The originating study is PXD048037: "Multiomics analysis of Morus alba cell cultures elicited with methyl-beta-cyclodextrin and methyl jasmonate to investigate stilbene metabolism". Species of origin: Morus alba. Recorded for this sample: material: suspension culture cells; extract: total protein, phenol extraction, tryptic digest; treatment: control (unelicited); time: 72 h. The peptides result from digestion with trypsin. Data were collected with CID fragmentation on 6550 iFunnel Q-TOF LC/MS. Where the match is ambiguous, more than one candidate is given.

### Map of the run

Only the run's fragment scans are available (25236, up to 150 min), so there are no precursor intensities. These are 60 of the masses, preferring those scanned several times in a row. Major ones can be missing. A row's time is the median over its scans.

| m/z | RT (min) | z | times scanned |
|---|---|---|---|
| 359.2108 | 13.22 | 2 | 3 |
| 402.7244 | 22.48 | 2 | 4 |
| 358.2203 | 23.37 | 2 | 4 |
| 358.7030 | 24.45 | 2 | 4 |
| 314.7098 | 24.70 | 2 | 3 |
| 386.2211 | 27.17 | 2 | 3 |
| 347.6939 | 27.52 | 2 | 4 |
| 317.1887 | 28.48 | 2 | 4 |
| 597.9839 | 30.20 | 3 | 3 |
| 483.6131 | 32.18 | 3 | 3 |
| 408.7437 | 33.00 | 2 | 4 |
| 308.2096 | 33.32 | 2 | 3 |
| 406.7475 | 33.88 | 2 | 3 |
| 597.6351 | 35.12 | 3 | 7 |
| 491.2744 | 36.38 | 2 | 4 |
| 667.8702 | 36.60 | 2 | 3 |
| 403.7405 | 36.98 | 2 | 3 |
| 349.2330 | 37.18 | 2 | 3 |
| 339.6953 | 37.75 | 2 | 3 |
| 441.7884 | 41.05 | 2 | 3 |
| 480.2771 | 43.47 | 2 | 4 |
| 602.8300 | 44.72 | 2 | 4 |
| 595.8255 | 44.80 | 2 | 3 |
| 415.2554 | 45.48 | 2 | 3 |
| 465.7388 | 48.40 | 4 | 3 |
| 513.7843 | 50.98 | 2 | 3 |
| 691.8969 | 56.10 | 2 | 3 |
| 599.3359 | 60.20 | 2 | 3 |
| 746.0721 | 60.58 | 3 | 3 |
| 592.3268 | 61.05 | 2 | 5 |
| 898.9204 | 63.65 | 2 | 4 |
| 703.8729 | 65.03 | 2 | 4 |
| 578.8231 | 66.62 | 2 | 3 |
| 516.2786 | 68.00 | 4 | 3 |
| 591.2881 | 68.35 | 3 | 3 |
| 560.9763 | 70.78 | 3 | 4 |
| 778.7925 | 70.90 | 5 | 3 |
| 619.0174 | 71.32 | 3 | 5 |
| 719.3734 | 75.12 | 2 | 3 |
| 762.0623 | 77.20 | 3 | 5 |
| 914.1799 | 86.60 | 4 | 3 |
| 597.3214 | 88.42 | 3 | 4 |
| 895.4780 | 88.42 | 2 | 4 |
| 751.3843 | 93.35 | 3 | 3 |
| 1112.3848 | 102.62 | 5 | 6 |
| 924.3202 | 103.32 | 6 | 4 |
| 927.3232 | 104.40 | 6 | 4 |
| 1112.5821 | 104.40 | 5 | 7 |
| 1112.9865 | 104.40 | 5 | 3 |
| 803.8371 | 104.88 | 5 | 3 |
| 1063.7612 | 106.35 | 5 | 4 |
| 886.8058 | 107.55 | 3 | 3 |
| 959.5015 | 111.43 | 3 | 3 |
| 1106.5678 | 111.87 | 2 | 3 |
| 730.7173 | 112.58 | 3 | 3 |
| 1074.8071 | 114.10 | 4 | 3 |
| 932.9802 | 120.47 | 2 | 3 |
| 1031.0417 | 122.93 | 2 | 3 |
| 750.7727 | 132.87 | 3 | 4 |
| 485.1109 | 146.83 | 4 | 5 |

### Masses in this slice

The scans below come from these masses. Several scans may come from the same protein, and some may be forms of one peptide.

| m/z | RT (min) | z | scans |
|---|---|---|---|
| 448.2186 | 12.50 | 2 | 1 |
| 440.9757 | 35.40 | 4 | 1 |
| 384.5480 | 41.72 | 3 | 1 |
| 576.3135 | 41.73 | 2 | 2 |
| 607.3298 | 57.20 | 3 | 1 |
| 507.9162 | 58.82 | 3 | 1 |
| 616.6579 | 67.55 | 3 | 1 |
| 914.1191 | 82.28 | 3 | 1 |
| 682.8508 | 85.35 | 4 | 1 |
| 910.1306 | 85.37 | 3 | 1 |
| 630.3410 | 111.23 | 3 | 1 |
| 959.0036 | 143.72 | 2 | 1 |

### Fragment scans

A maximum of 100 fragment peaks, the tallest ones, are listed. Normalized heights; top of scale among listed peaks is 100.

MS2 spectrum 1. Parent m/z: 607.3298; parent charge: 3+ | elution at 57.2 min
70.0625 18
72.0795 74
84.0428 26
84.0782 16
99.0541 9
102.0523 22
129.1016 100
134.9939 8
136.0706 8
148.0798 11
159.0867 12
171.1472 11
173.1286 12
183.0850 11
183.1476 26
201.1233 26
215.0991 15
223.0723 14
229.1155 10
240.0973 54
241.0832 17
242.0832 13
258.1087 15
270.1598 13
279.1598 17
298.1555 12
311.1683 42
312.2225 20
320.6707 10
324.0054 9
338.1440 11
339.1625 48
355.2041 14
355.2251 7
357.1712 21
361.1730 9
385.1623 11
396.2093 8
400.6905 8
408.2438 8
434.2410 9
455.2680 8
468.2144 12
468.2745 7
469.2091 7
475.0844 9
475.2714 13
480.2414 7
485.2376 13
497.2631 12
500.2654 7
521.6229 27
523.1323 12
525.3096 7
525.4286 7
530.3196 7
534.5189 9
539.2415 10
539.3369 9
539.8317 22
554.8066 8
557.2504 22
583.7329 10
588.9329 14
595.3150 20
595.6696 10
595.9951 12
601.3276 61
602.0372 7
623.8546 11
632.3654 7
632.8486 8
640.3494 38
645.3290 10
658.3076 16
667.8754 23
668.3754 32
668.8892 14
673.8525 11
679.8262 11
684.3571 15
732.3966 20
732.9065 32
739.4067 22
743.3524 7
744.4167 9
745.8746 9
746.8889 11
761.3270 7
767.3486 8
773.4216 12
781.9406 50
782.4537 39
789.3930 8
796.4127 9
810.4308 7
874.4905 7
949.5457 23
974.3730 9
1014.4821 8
Peptide candidates:
1. EQVEAWKPIVDAVHAK | 99%
Peak assignments: {"imm(P)": 70.0625, "imm(V)": 72.0795, "imm(E-H2O)": 84.0428, "a1": 102.0523, "y1-H2O": 129.1016, "y2-NH3": 201.1233, "b2-H2O": 240.0973, "b2-NH3": 241.0832, "b2": 258.1087, "y6++": 320.6707, "b3-H2O": 339.1625, "y3": 355.2041, "b3": 357.1712, "b4-H2O": 468.2144, "y9++": 475.2714, "y14+++": 521.6229, "y5": 525.3096, "y10-H2O++": 530.3196, "b5-H2O": 539.2415, "b5": 557.2504, "p-H2O+++": 601.3276, "y11-NH3++": 623.8546, "y11++": 632.3654, "y6": 640.3494, "y12++": 667.8754, "y12++ iso1": 668.3754, "y13++": 732.3966, "y7": 739.4067, "y14-NH3++": 773.4216, "y14++": 781.9406, "y9": 949.5457}

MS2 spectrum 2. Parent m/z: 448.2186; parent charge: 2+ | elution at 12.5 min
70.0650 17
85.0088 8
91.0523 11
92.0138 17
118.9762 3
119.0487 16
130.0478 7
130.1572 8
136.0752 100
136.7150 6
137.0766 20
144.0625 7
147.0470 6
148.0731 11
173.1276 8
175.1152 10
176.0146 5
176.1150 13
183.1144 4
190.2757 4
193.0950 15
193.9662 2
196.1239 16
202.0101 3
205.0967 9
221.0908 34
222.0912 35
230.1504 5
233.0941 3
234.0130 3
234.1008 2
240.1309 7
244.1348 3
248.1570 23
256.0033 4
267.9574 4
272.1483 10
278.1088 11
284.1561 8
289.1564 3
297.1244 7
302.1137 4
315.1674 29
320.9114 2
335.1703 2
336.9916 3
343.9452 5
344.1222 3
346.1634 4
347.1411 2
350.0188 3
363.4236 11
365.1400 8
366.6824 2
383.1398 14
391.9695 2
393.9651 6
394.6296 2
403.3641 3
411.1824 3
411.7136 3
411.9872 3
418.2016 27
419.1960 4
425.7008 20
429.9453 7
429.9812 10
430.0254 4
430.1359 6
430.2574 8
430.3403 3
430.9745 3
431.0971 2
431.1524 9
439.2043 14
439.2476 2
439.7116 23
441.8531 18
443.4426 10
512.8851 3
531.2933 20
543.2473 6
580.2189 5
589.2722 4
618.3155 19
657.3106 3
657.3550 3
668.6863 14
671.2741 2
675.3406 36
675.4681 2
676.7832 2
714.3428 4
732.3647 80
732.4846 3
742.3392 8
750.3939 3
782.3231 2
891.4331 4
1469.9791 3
Peptide candidates:
1. YGGSLENR | 99%
Peak assignments: {"imm(Y)": 136.0752, "imm(Y) iso1": 137.0766, "y1": 175.1152, "a2": 193.0950, "b2": 221.0908, "b3": 278.1088, "y2": 289.1564, "b4-H2O": 347.1411, "b4": 365.1400, "y7++": 366.6824, "y3": 418.2016, "p-H2O++": 439.2043, "p-NH3++": 439.7116, "y4": 531.2933, "b6-H2O": 589.2722, "y5": 618.3155, "y6": 675.3406, "y7-H2O": 714.3428, "y7": 732.3647}

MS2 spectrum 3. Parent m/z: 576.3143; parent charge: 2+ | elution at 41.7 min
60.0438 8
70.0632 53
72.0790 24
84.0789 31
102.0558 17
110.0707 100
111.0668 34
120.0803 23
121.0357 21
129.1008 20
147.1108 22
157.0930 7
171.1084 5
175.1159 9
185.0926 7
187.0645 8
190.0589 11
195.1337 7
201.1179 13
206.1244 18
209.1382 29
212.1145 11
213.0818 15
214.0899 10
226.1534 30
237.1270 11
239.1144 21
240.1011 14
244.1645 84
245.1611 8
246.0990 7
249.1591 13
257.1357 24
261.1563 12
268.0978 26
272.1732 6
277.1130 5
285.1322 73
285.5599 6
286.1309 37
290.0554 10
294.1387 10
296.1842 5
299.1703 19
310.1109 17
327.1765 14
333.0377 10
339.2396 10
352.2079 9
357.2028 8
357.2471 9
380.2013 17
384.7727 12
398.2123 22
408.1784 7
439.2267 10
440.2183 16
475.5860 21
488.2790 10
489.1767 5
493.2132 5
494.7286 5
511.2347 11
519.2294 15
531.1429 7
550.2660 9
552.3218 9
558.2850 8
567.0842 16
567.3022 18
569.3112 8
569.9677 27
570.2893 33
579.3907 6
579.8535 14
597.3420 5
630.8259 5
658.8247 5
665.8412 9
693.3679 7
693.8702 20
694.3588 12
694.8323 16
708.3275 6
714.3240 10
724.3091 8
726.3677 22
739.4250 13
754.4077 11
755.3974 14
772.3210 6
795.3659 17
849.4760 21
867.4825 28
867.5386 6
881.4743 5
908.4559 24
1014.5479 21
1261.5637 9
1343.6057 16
Peptide candidates:
1. HFLANPDLPK | 99%
Peak assignments: {"imm(P)": 70.0632, "imm(K-NH3)": 84.0789, "imm(H)": 110.0707, "imm(F)": 120.0803, "y1-H2O": 129.1008, "y1": 147.1108, "y2-H2O": 226.1534, "y2": 244.1645, "a2": 257.1357, "b2": 285.1322, "internal-LAN": 299.1703, "y3": 357.2471, "b3-H2O": 380.2013, "b3": 398.2123, "p-H2O++": 567.3022, "y7": 754.4077, "b7": 795.3659, "y8-H2O": 849.4760, "y8": 867.4825, "b8": 908.4559, "y9": 1014.5479}

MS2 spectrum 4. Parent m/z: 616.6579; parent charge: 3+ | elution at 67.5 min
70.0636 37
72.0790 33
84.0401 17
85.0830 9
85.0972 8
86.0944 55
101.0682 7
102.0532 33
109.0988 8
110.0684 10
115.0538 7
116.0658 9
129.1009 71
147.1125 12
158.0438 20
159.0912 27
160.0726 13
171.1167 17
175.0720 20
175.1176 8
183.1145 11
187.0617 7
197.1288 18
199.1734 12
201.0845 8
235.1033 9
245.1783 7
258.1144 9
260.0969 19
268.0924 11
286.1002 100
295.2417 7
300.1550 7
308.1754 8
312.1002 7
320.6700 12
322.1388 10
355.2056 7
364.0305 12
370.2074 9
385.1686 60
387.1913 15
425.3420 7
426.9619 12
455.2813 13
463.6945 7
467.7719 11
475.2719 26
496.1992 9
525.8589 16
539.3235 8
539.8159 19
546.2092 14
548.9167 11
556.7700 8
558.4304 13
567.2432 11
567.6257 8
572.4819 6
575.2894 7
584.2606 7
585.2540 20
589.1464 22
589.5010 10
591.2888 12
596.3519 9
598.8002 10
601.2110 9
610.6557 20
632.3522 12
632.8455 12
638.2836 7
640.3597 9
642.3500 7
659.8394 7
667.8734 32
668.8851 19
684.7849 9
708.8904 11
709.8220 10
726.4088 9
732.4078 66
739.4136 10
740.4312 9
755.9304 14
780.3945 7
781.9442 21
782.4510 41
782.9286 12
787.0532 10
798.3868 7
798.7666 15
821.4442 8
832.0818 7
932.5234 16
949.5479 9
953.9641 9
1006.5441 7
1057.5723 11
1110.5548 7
Compared with scan 1, the neutral mass is about 27.98 Da heavier. The peaks in common include that scan's y6++, y7, y9, y9++, y11++, y12++, y13++ and y14++. Shifted by that mass: that scan's b2 to 286.1002.
Peptide candidates:
1. (fo)-EQVEAWKPIVDAVHAK | 90%
Peak assignments: {"imm(P)": 70.0636, "imm(V)": 72.0790, "imm(L/I)": 86.0944, "imm(E)": 102.0532, "imm(H)": 110.0684, "y1-H2O": 129.1009, "y1": 147.1125, "b1": 158.0438, "imm(W)": 159.0912, "internal-EA": 201.0845, "b2-H2O": 268.0924, "b2": 286.1002, "internal-VEA": 300.1550, "y6++": 320.6700, "y3": 355.2056, "y7++": 370.2074, "b3": 385.1686, "y9++": 475.2719, "b4-H2O": 496.1992, "y10++": 539.3235, "b5-H2O": 567.2432, "b5": 585.2540, "p-H2O+++": 610.6557, "y11++": 632.3522, "y12++": 667.8734, "y13++": 732.4078, "y7": 739.4136, "y14++": 781.9442, "y9-NH3": 932.5234, "y9": 949.5479}

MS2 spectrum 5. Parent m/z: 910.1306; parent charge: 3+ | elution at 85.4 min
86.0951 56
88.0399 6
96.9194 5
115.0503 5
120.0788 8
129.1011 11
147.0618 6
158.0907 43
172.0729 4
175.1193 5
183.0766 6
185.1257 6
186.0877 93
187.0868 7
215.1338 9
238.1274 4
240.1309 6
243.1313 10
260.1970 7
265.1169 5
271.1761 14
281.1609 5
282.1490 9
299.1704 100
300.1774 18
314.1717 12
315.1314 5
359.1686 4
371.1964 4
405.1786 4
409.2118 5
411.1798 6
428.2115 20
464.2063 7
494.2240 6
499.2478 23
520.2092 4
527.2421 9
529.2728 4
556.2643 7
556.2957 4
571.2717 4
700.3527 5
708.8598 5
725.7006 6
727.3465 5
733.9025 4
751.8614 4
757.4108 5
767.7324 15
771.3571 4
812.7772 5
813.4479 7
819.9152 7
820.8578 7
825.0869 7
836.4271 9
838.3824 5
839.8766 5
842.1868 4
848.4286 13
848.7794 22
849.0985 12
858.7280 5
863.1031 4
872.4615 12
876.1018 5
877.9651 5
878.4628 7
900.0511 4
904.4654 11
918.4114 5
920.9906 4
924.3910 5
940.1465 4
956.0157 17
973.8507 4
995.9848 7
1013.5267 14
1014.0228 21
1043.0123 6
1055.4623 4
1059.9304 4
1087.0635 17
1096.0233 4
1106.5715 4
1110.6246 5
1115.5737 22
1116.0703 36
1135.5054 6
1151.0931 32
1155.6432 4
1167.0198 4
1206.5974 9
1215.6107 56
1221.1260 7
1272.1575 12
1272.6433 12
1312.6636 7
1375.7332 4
Peptide candidates:
1. NAIEAGFDGVEIHAAHGYLIDQFLK | 90%
Peak assignments: {"imm(L/I)": 86.0951, "imm(D)": 88.0399, "imm(F)": 120.0788, "y1-H2O": 129.1011, "a2": 158.0907, "b2": 186.0877, "y2": 260.1970, "a3": 271.1761, "b3-H2O": 281.1609, "b3-NH3": 282.1490, "b3": 299.1704, "internal-AIE": 314.1717, "internal-IEAG": 371.1964, "internal-EAGF": 405.1786, "b4-NH3": 411.1798, "b4": 428.2115, "b5": 499.2478, "b6": 556.2643, "y14++": 813.4479, "y15++": 877.9651, "y15++ iso1": 878.4628, "p-NH3+++": 904.4654, "b18-NH3++": 918.4114, "y17++": 956.0157, "y18++": 1013.5267, "y18++ iso1": 1014.0228, "y19++": 1087.0635, "y20-H2O++": 1106.5715, "y20++": 1115.5737, "y20++ iso1": 1116.0703, "y21++": 1151.0931, "y22-H2O++": 1206.5974, "y22++": 1215.6107, "y23++": 1272.1575, "y12": 1375.7332}

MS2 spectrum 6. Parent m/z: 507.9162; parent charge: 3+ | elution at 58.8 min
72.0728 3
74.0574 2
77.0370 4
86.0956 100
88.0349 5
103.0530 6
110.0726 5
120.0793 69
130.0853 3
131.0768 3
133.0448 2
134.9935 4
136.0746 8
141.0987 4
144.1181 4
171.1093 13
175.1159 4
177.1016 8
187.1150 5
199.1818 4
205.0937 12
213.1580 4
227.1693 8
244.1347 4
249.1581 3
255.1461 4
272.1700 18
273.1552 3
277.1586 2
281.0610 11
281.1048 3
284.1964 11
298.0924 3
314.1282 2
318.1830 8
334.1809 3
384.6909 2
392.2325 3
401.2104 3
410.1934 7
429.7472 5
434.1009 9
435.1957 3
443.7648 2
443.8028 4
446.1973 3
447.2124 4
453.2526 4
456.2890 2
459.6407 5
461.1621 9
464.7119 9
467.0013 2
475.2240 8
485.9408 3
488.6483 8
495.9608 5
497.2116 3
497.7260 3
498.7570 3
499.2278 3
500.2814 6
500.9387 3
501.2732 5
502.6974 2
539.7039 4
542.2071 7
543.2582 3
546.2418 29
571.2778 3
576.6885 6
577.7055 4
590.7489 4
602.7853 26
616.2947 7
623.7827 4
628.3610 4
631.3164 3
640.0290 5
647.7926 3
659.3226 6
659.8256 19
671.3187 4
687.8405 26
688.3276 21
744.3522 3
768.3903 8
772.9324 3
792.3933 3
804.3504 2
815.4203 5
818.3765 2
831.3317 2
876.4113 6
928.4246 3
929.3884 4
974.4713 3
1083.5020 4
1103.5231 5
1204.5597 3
Peptide candidates:
1. FGILYC(cam)HMVEPR | 99%
Peak assignments: {"imm(L/I)": 86.0956, "imm(H)": 110.0726, "imm(F)": 120.0793, "imm(Y)": 136.0746, "y1": 175.1159, "a2": 177.1016, "b2": 205.0937, "y2-NH3": 255.1461, "y2": 272.1700, "internal-GIL": 284.1964, "b3": 318.1830, "y6++": 384.6909, "y3": 401.2104, "internal-YC(cam)H": 461.1621, "y7++": 464.7119, "y4": 500.2814, "y8++": 546.2418, "y9++": 602.7853, "y5": 631.3164, "y10++": 659.3226, "y11++": 687.8405, "y6": 768.3903, "y7": 928.4246, "b9-H2O": 1103.5231, "y9": 1204.5597}

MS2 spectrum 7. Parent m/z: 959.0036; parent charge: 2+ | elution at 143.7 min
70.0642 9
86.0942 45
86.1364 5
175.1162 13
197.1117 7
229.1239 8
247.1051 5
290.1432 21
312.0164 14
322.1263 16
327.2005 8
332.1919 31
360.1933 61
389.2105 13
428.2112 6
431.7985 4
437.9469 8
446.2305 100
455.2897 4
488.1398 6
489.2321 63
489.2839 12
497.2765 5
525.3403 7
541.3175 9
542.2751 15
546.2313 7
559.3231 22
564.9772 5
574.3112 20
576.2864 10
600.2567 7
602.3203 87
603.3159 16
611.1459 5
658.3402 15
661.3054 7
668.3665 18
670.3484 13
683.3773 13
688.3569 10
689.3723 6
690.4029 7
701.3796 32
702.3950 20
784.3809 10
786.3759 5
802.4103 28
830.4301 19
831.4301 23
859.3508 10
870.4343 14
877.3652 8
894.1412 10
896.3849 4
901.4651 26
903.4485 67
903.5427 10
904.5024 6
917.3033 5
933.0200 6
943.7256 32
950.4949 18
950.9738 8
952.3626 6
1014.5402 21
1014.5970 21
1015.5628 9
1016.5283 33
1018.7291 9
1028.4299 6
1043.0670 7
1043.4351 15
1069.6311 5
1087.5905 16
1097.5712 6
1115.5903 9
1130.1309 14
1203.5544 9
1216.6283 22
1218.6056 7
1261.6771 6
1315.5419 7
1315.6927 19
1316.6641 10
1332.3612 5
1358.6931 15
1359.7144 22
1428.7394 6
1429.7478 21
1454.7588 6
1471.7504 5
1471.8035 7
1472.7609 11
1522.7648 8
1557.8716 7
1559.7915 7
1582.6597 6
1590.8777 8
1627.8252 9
Peptide candidates:
1. (fo)-FALEIVEAITNEIGVDR | 90%
Peak assignments: {"imm(L/I)": 86.0942, "y1": 175.1162, "b2": 247.1051, "y2": 290.1432, "a3": 332.1919, "b3": 360.1933, "y3": 389.2105, "y4": 446.2305, "b4": 489.2321, "y5-H2O": 541.3175, "y5": 559.3231, "b5": 602.3203, "y12++": 658.3402, "y6-H2O": 670.3484, "b6-H2O": 683.3773, "y6": 688.3569, "b6": 701.3796, "y7-H2O": 784.3809, "y7": 802.4103, "b7": 830.4301, "b8": 901.4651, "y8": 903.4485, "p-NH3++": 950.4949, "b9": 1014.5402, "y9": 1016.5283, "y10": 1087.5905, "b10-H2O": 1097.5712, "b10": 1115.5903, "y11": 1216.6283, "y12": 1315.6927, "b12": 1358.6931, "y13": 1428.7394, "b13-NH3": 1454.7588, "b13": 1471.7504, "b15": 1627.8252}

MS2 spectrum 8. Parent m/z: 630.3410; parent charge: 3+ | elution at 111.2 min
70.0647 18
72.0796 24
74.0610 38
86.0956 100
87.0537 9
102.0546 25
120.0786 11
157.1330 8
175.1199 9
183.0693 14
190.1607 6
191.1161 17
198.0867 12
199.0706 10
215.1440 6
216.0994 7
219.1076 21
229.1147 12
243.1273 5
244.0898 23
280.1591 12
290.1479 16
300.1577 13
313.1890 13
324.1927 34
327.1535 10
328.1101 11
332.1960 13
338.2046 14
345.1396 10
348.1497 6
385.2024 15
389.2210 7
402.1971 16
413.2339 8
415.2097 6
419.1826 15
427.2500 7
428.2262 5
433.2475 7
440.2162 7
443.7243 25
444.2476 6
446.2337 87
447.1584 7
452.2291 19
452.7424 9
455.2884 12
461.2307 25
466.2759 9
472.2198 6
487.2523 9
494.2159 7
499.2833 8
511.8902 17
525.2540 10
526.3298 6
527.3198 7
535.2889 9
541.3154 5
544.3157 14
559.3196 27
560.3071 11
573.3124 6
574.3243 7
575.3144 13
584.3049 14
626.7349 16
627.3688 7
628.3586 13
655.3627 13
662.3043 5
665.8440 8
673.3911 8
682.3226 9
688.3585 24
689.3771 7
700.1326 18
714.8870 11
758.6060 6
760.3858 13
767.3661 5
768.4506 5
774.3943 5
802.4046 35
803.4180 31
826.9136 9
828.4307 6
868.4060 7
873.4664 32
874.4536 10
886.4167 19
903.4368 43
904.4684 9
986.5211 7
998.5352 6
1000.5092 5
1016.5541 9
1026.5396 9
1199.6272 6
Relative to scan 7, this peptide measures about 27.99 Da lighter. Recurring here: scan 7's y1, y2, y3, y4, y5, y6, y7 and y8. Shifted by that mass: that scan's b3 to 332.1960, b4 to 461.2307, b5 to 574.3243, b6 to 673.3911, b8 to 873.4664.
Peptide candidates:
1. FALEIVEAITNEIGVDR | 99%
Peak assignments: {"imm(V)": 72.0796, "imm(T)": 74.0610, "imm(L/I)": 86.0956, "imm(N)": 87.0537, "imm(E)": 102.0546, "imm(F)": 120.0786, "y1": 175.1199, "a2": 191.1161, "internal-TN-H2O": 198.0867, "internal-TN": 216.0994, "y5++": 280.1591, "y2": 290.1479, "b3": 332.1960, "internal-TNE": 345.1396, "y3": 389.2210, "y4-H2O": 428.2262, "y8-NH3++": 443.7243, "y4": 446.2337, "y8++": 452.2291, "internal-LEIV": 455.2884, "b4": 461.2307, "y10-H2O++": 535.2889, "y5-H2O": 541.3154, "y5": 559.3196, "b5": 574.3243, "b6": 673.3911, "y6": 688.3585, "y13++": 714.8870, "y7": 802.4046, "b8": 873.4664, "y8-NH3": 886.4167, "y8": 903.4368, "y9-H2O": 998.5352, "y9": 1016.5541}

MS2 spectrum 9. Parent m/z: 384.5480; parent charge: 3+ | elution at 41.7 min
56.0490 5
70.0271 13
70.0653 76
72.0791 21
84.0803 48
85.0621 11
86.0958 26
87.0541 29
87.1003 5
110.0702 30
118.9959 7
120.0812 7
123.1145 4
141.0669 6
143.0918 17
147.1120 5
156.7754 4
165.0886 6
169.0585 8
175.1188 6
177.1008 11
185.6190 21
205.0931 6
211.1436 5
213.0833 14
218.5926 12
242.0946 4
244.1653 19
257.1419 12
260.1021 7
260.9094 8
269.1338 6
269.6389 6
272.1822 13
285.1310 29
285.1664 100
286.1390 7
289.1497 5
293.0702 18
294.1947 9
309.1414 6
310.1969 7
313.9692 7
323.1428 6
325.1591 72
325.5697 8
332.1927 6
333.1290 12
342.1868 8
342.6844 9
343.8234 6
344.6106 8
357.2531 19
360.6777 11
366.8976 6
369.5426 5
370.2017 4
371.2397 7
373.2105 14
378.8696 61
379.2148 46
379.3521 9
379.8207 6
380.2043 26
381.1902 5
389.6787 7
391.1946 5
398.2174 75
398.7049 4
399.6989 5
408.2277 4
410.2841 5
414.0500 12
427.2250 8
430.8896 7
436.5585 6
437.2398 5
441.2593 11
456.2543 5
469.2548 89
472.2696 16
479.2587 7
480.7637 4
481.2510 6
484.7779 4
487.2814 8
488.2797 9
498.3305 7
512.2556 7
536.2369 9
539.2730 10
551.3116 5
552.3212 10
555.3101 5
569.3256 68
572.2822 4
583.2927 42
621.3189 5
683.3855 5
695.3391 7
The same neutral mass as scan 3, at another charge and at about the same time. Recurring here: scan 3's b2, b3, y1, y2 and y3.
Peptide candidates:
1. HFLANPDLPK | 99%
Peak assignments: {"imm(P)": 70.0653, "imm(K-NH3)": 84.0803, "imm(L/I)": 86.0958, "imm(N)": 87.0541, "imm(L/I) iso1": 87.1003, "imm(H)": 110.0702, "imm(F)": 120.0812, "y1": 147.1120, "internal-LP": 211.1436, "y2": 244.1653, "a2": 257.1419, "b2": 285.1310, "y5++": 285.1664, "internal-FLA": 332.1927, "y6++": 342.1868, "y3": 357.2531, "p-NH3+++": 378.8696, "b3-H2O": 380.2043, "b7-NH3++": 389.6787, "b3": 398.2174, "a4": 441.2593, "b4": 469.2548, "y4": 472.2696, "y5-H2O": 551.3116, "y5": 569.3256, "b5": 583.2927, "y6": 683.3855}

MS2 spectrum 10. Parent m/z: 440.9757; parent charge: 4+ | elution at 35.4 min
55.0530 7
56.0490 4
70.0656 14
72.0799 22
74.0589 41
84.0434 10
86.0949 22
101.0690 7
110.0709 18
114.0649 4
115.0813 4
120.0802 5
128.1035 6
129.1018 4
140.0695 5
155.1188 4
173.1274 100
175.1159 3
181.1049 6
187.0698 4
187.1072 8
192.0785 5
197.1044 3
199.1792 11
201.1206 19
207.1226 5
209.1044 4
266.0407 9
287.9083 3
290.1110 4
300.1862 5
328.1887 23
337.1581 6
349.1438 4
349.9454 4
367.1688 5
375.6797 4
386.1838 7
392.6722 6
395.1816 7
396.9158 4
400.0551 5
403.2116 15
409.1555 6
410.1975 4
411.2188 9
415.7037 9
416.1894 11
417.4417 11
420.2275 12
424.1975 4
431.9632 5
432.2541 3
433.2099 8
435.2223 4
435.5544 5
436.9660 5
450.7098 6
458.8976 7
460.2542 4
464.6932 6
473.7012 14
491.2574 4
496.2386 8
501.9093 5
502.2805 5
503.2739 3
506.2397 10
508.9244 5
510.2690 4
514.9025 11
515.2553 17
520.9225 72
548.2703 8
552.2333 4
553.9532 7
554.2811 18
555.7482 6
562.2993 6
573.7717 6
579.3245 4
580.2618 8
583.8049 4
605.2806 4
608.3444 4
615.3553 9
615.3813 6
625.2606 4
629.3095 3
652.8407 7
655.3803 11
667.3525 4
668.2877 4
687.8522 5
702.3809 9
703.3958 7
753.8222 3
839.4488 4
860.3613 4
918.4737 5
Peptide candidates:
1. TVGEAHETPHSLVPMR | 99%
Peak assignments: {"imm(P)": 70.0656, "imm(V)": 72.0799, "a1": 74.0589, "imm(E-H2O)": 84.0434, "imm(L/I)": 86.0949, "imm(H)": 110.0709, "a2": 173.1274, "y1": 175.1159, "internal-GE": 187.0698, "b2": 201.1206, "internal-AH": 209.1044, "y3-NH3": 386.1838, "y3": 403.2116, "y7-H2O++": 411.2188, "y7++": 420.2275, "y11+++": 435.2223, "y11+++ iso1": 435.5544, "y12+++": 458.8976, "y13+++": 501.9093, "y4": 502.2805, "y9-H2O++": 510.2690, "y14+++": 520.9225, "y15+++": 553.9532, "b11++": 573.7717, "y10++": 583.8049, "y5": 615.3553, "y12++": 687.8522, "y7": 839.4488}

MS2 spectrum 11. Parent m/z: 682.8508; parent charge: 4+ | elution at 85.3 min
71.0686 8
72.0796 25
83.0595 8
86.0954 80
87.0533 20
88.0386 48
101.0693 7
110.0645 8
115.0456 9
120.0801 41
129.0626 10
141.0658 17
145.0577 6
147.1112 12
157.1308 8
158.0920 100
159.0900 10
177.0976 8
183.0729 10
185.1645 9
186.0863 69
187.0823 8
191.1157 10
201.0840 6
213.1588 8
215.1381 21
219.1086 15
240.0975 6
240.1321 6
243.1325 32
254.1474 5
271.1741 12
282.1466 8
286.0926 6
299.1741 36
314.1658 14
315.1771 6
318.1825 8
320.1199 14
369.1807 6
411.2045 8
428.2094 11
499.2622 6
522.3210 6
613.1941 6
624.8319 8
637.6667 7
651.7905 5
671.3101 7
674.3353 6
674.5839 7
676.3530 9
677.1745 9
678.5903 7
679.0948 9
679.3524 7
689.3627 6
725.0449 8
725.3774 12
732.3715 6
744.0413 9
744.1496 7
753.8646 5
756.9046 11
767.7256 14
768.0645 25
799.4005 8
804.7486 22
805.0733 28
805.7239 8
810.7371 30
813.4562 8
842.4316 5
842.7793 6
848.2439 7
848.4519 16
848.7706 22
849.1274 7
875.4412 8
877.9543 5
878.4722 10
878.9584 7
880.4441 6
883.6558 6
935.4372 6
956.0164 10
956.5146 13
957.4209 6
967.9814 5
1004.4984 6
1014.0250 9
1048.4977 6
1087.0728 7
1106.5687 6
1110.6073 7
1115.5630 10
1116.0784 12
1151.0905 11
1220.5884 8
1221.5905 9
The same neutral mass as scan 5, at another charge and at about the same time. Recurring here: scan 5's b3, b4, y14++, y15++, y17++, y19++, y20++ and y21++.
Peptide candidates:
1. NAIEAGFDGVEIHAAHGYLIDQFLK | 90%
Peak assignments: {"imm(V)": 72.0796, "imm(L/I)": 86.0954, "imm(D)": 88.0386, "imm(Q)": 101.0693, "imm(F)": 120.0801, "y1": 147.1112, "a2": 158.0920, "b2": 186.0863, "internal-IE-CO": 215.1381, "internal-IE": 243.1325, "a3": 271.1741, "b3-NH3": 282.1466, "b3": 299.1741, "b4": 428.2094, "y17+++": 637.6667, "p-NH3++++": 678.5903, "y19+++": 725.0449, "y19+++ iso1": 725.3774, "y20+++": 744.0413, "y13++": 756.9046, "y21+++": 767.7256, "y21+++ iso1": 768.0645, "y22+++": 810.7371, "y14++": 813.4562, "y23+++": 848.4519, "y15++": 877.9543, "y17++": 956.0164, "y17++ iso1": 956.5146, "b10-NH3": 957.4209, "y18-H2O++": 1004.4984, "y19++": 1087.0728, "y20-H2O++": 1106.5687, "y20++": 1115.5630, "y21++": 1151.0905}

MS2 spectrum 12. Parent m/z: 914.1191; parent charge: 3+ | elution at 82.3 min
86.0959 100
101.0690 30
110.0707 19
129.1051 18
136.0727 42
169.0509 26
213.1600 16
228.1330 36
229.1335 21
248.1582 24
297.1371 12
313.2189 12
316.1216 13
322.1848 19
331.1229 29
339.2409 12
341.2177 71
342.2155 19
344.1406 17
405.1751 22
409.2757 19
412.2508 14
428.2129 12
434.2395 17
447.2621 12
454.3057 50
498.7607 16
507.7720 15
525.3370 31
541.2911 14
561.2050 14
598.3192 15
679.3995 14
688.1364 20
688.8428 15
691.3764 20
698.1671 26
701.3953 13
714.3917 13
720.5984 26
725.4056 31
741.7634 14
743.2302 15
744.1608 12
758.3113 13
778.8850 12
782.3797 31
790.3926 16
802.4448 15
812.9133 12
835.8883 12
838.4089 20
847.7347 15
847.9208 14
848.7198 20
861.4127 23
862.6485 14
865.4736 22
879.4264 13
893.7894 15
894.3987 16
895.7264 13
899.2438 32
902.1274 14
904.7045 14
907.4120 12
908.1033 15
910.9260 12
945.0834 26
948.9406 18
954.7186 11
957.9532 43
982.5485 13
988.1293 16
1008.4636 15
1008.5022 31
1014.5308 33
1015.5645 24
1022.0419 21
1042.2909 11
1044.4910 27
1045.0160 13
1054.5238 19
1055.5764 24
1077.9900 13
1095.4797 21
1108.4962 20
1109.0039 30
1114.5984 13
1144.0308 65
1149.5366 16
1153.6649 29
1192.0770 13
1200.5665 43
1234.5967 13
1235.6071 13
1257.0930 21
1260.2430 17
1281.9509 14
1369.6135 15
Peptide candidates:
1. GGLLIAEATGVSDTAQGYPDTPGIWTK plus a sodium ion in place of a proton (+21.982 Da), site not determined | 90%
Peak assignments: {"imm(L/I)": 86.0959, "imm(Q)": 101.0690, "b3": 228.1330, "y2": 248.1582, "b4": 341.2177, "y3": 434.2395, "b5": 454.3057, "y9-H2O++": 498.7607, "y9++": 507.7720, "b6": 525.3370, "y6": 701.3953, "b8": 725.4056, "y7": 802.4448, "y24+++": 838.4089, "b10-H2O": 865.4736, "p-H2O+++": 908.1033, "y18-H2O++": 948.9406, "y18++": 957.9532, "b11": 982.5485, "y19++": 1008.4636, "y9": 1014.5308, "y21++": 1108.4962, "y21++ iso1": 1109.0039, "y22++": 1144.0308, "y23-NH3++": 1192.0770, "y23++": 1200.5665, "y11": 1234.5967, "y11 iso1": 1235.6071, "y24++": 1257.0930}

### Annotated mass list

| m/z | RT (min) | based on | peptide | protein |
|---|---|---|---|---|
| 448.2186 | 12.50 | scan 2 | YGGSLENR | Putative 12-oxophytodienoate reductase 11 (W9S0R4) |
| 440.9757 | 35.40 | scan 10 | TVGEAHETPHSLVPMR | Putative 12-oxophytodienoate reductase 11 (W9S0R4) |
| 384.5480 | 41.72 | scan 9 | HFLANPDLPK | Putative 12-oxophytodienoate reductase 11 (W9S0R4) |
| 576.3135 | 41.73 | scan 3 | HFLANPDLPK | Putative 12-oxophytodienoate reductase 11 (W9S0R4) |
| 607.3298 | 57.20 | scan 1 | EQVEAWKPIVDAVHAK | Putative 12-oxophytodienoate reductase 11 (W9S0R4) |
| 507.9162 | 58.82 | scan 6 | FGILYC(cam)HMVEPR | Putative 12-oxophytodienoate reductase 11 (W9S0R4) |
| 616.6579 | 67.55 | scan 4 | (fo)-EQVEAWKPIVDAVHAK | Putative 12-oxophytodienoate reductase 11 (W9S0R4) |
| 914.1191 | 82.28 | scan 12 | GGLLIAEATGVSDTAQGYPDTPGIWTK + a sodium ion in place of a proton (+21.982 Da) (site open) | Putative 12-oxophytodienoate reductase 11 (W9S0R4) |
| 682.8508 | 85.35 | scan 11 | NAIEAGFDGVEIHAAHGYLIDQFLK | a variant or close relative of Putative 12-oxophytodienoate reductase 11 (W9S0R4) |
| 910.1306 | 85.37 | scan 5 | NAIEAGFDGVEIHAAHGYLIDQFLK | a variant or close relative of Putative 12-oxophytodienoate reductase 11 (W9S0R4) |
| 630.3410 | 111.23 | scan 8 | FALEIVEAITNEIGVDR | Putative 12-oxophytodienoate reductase 11 (W9S0R4) |
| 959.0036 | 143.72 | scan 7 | (fo)-FALEIVEAITNEIGVDR | Putative 12-oxophytodienoate reductase 11 (W9S0R4) |

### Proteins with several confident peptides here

- Scans 1, 2, 3, 4, 5, 6, 7, 8, 9, 10, 11 and 12: 8 peptides of Putative 12-oxophytodienoate reductase 11 (L484_014299, W9S0R4, Morus notabilis) or of its close relatives.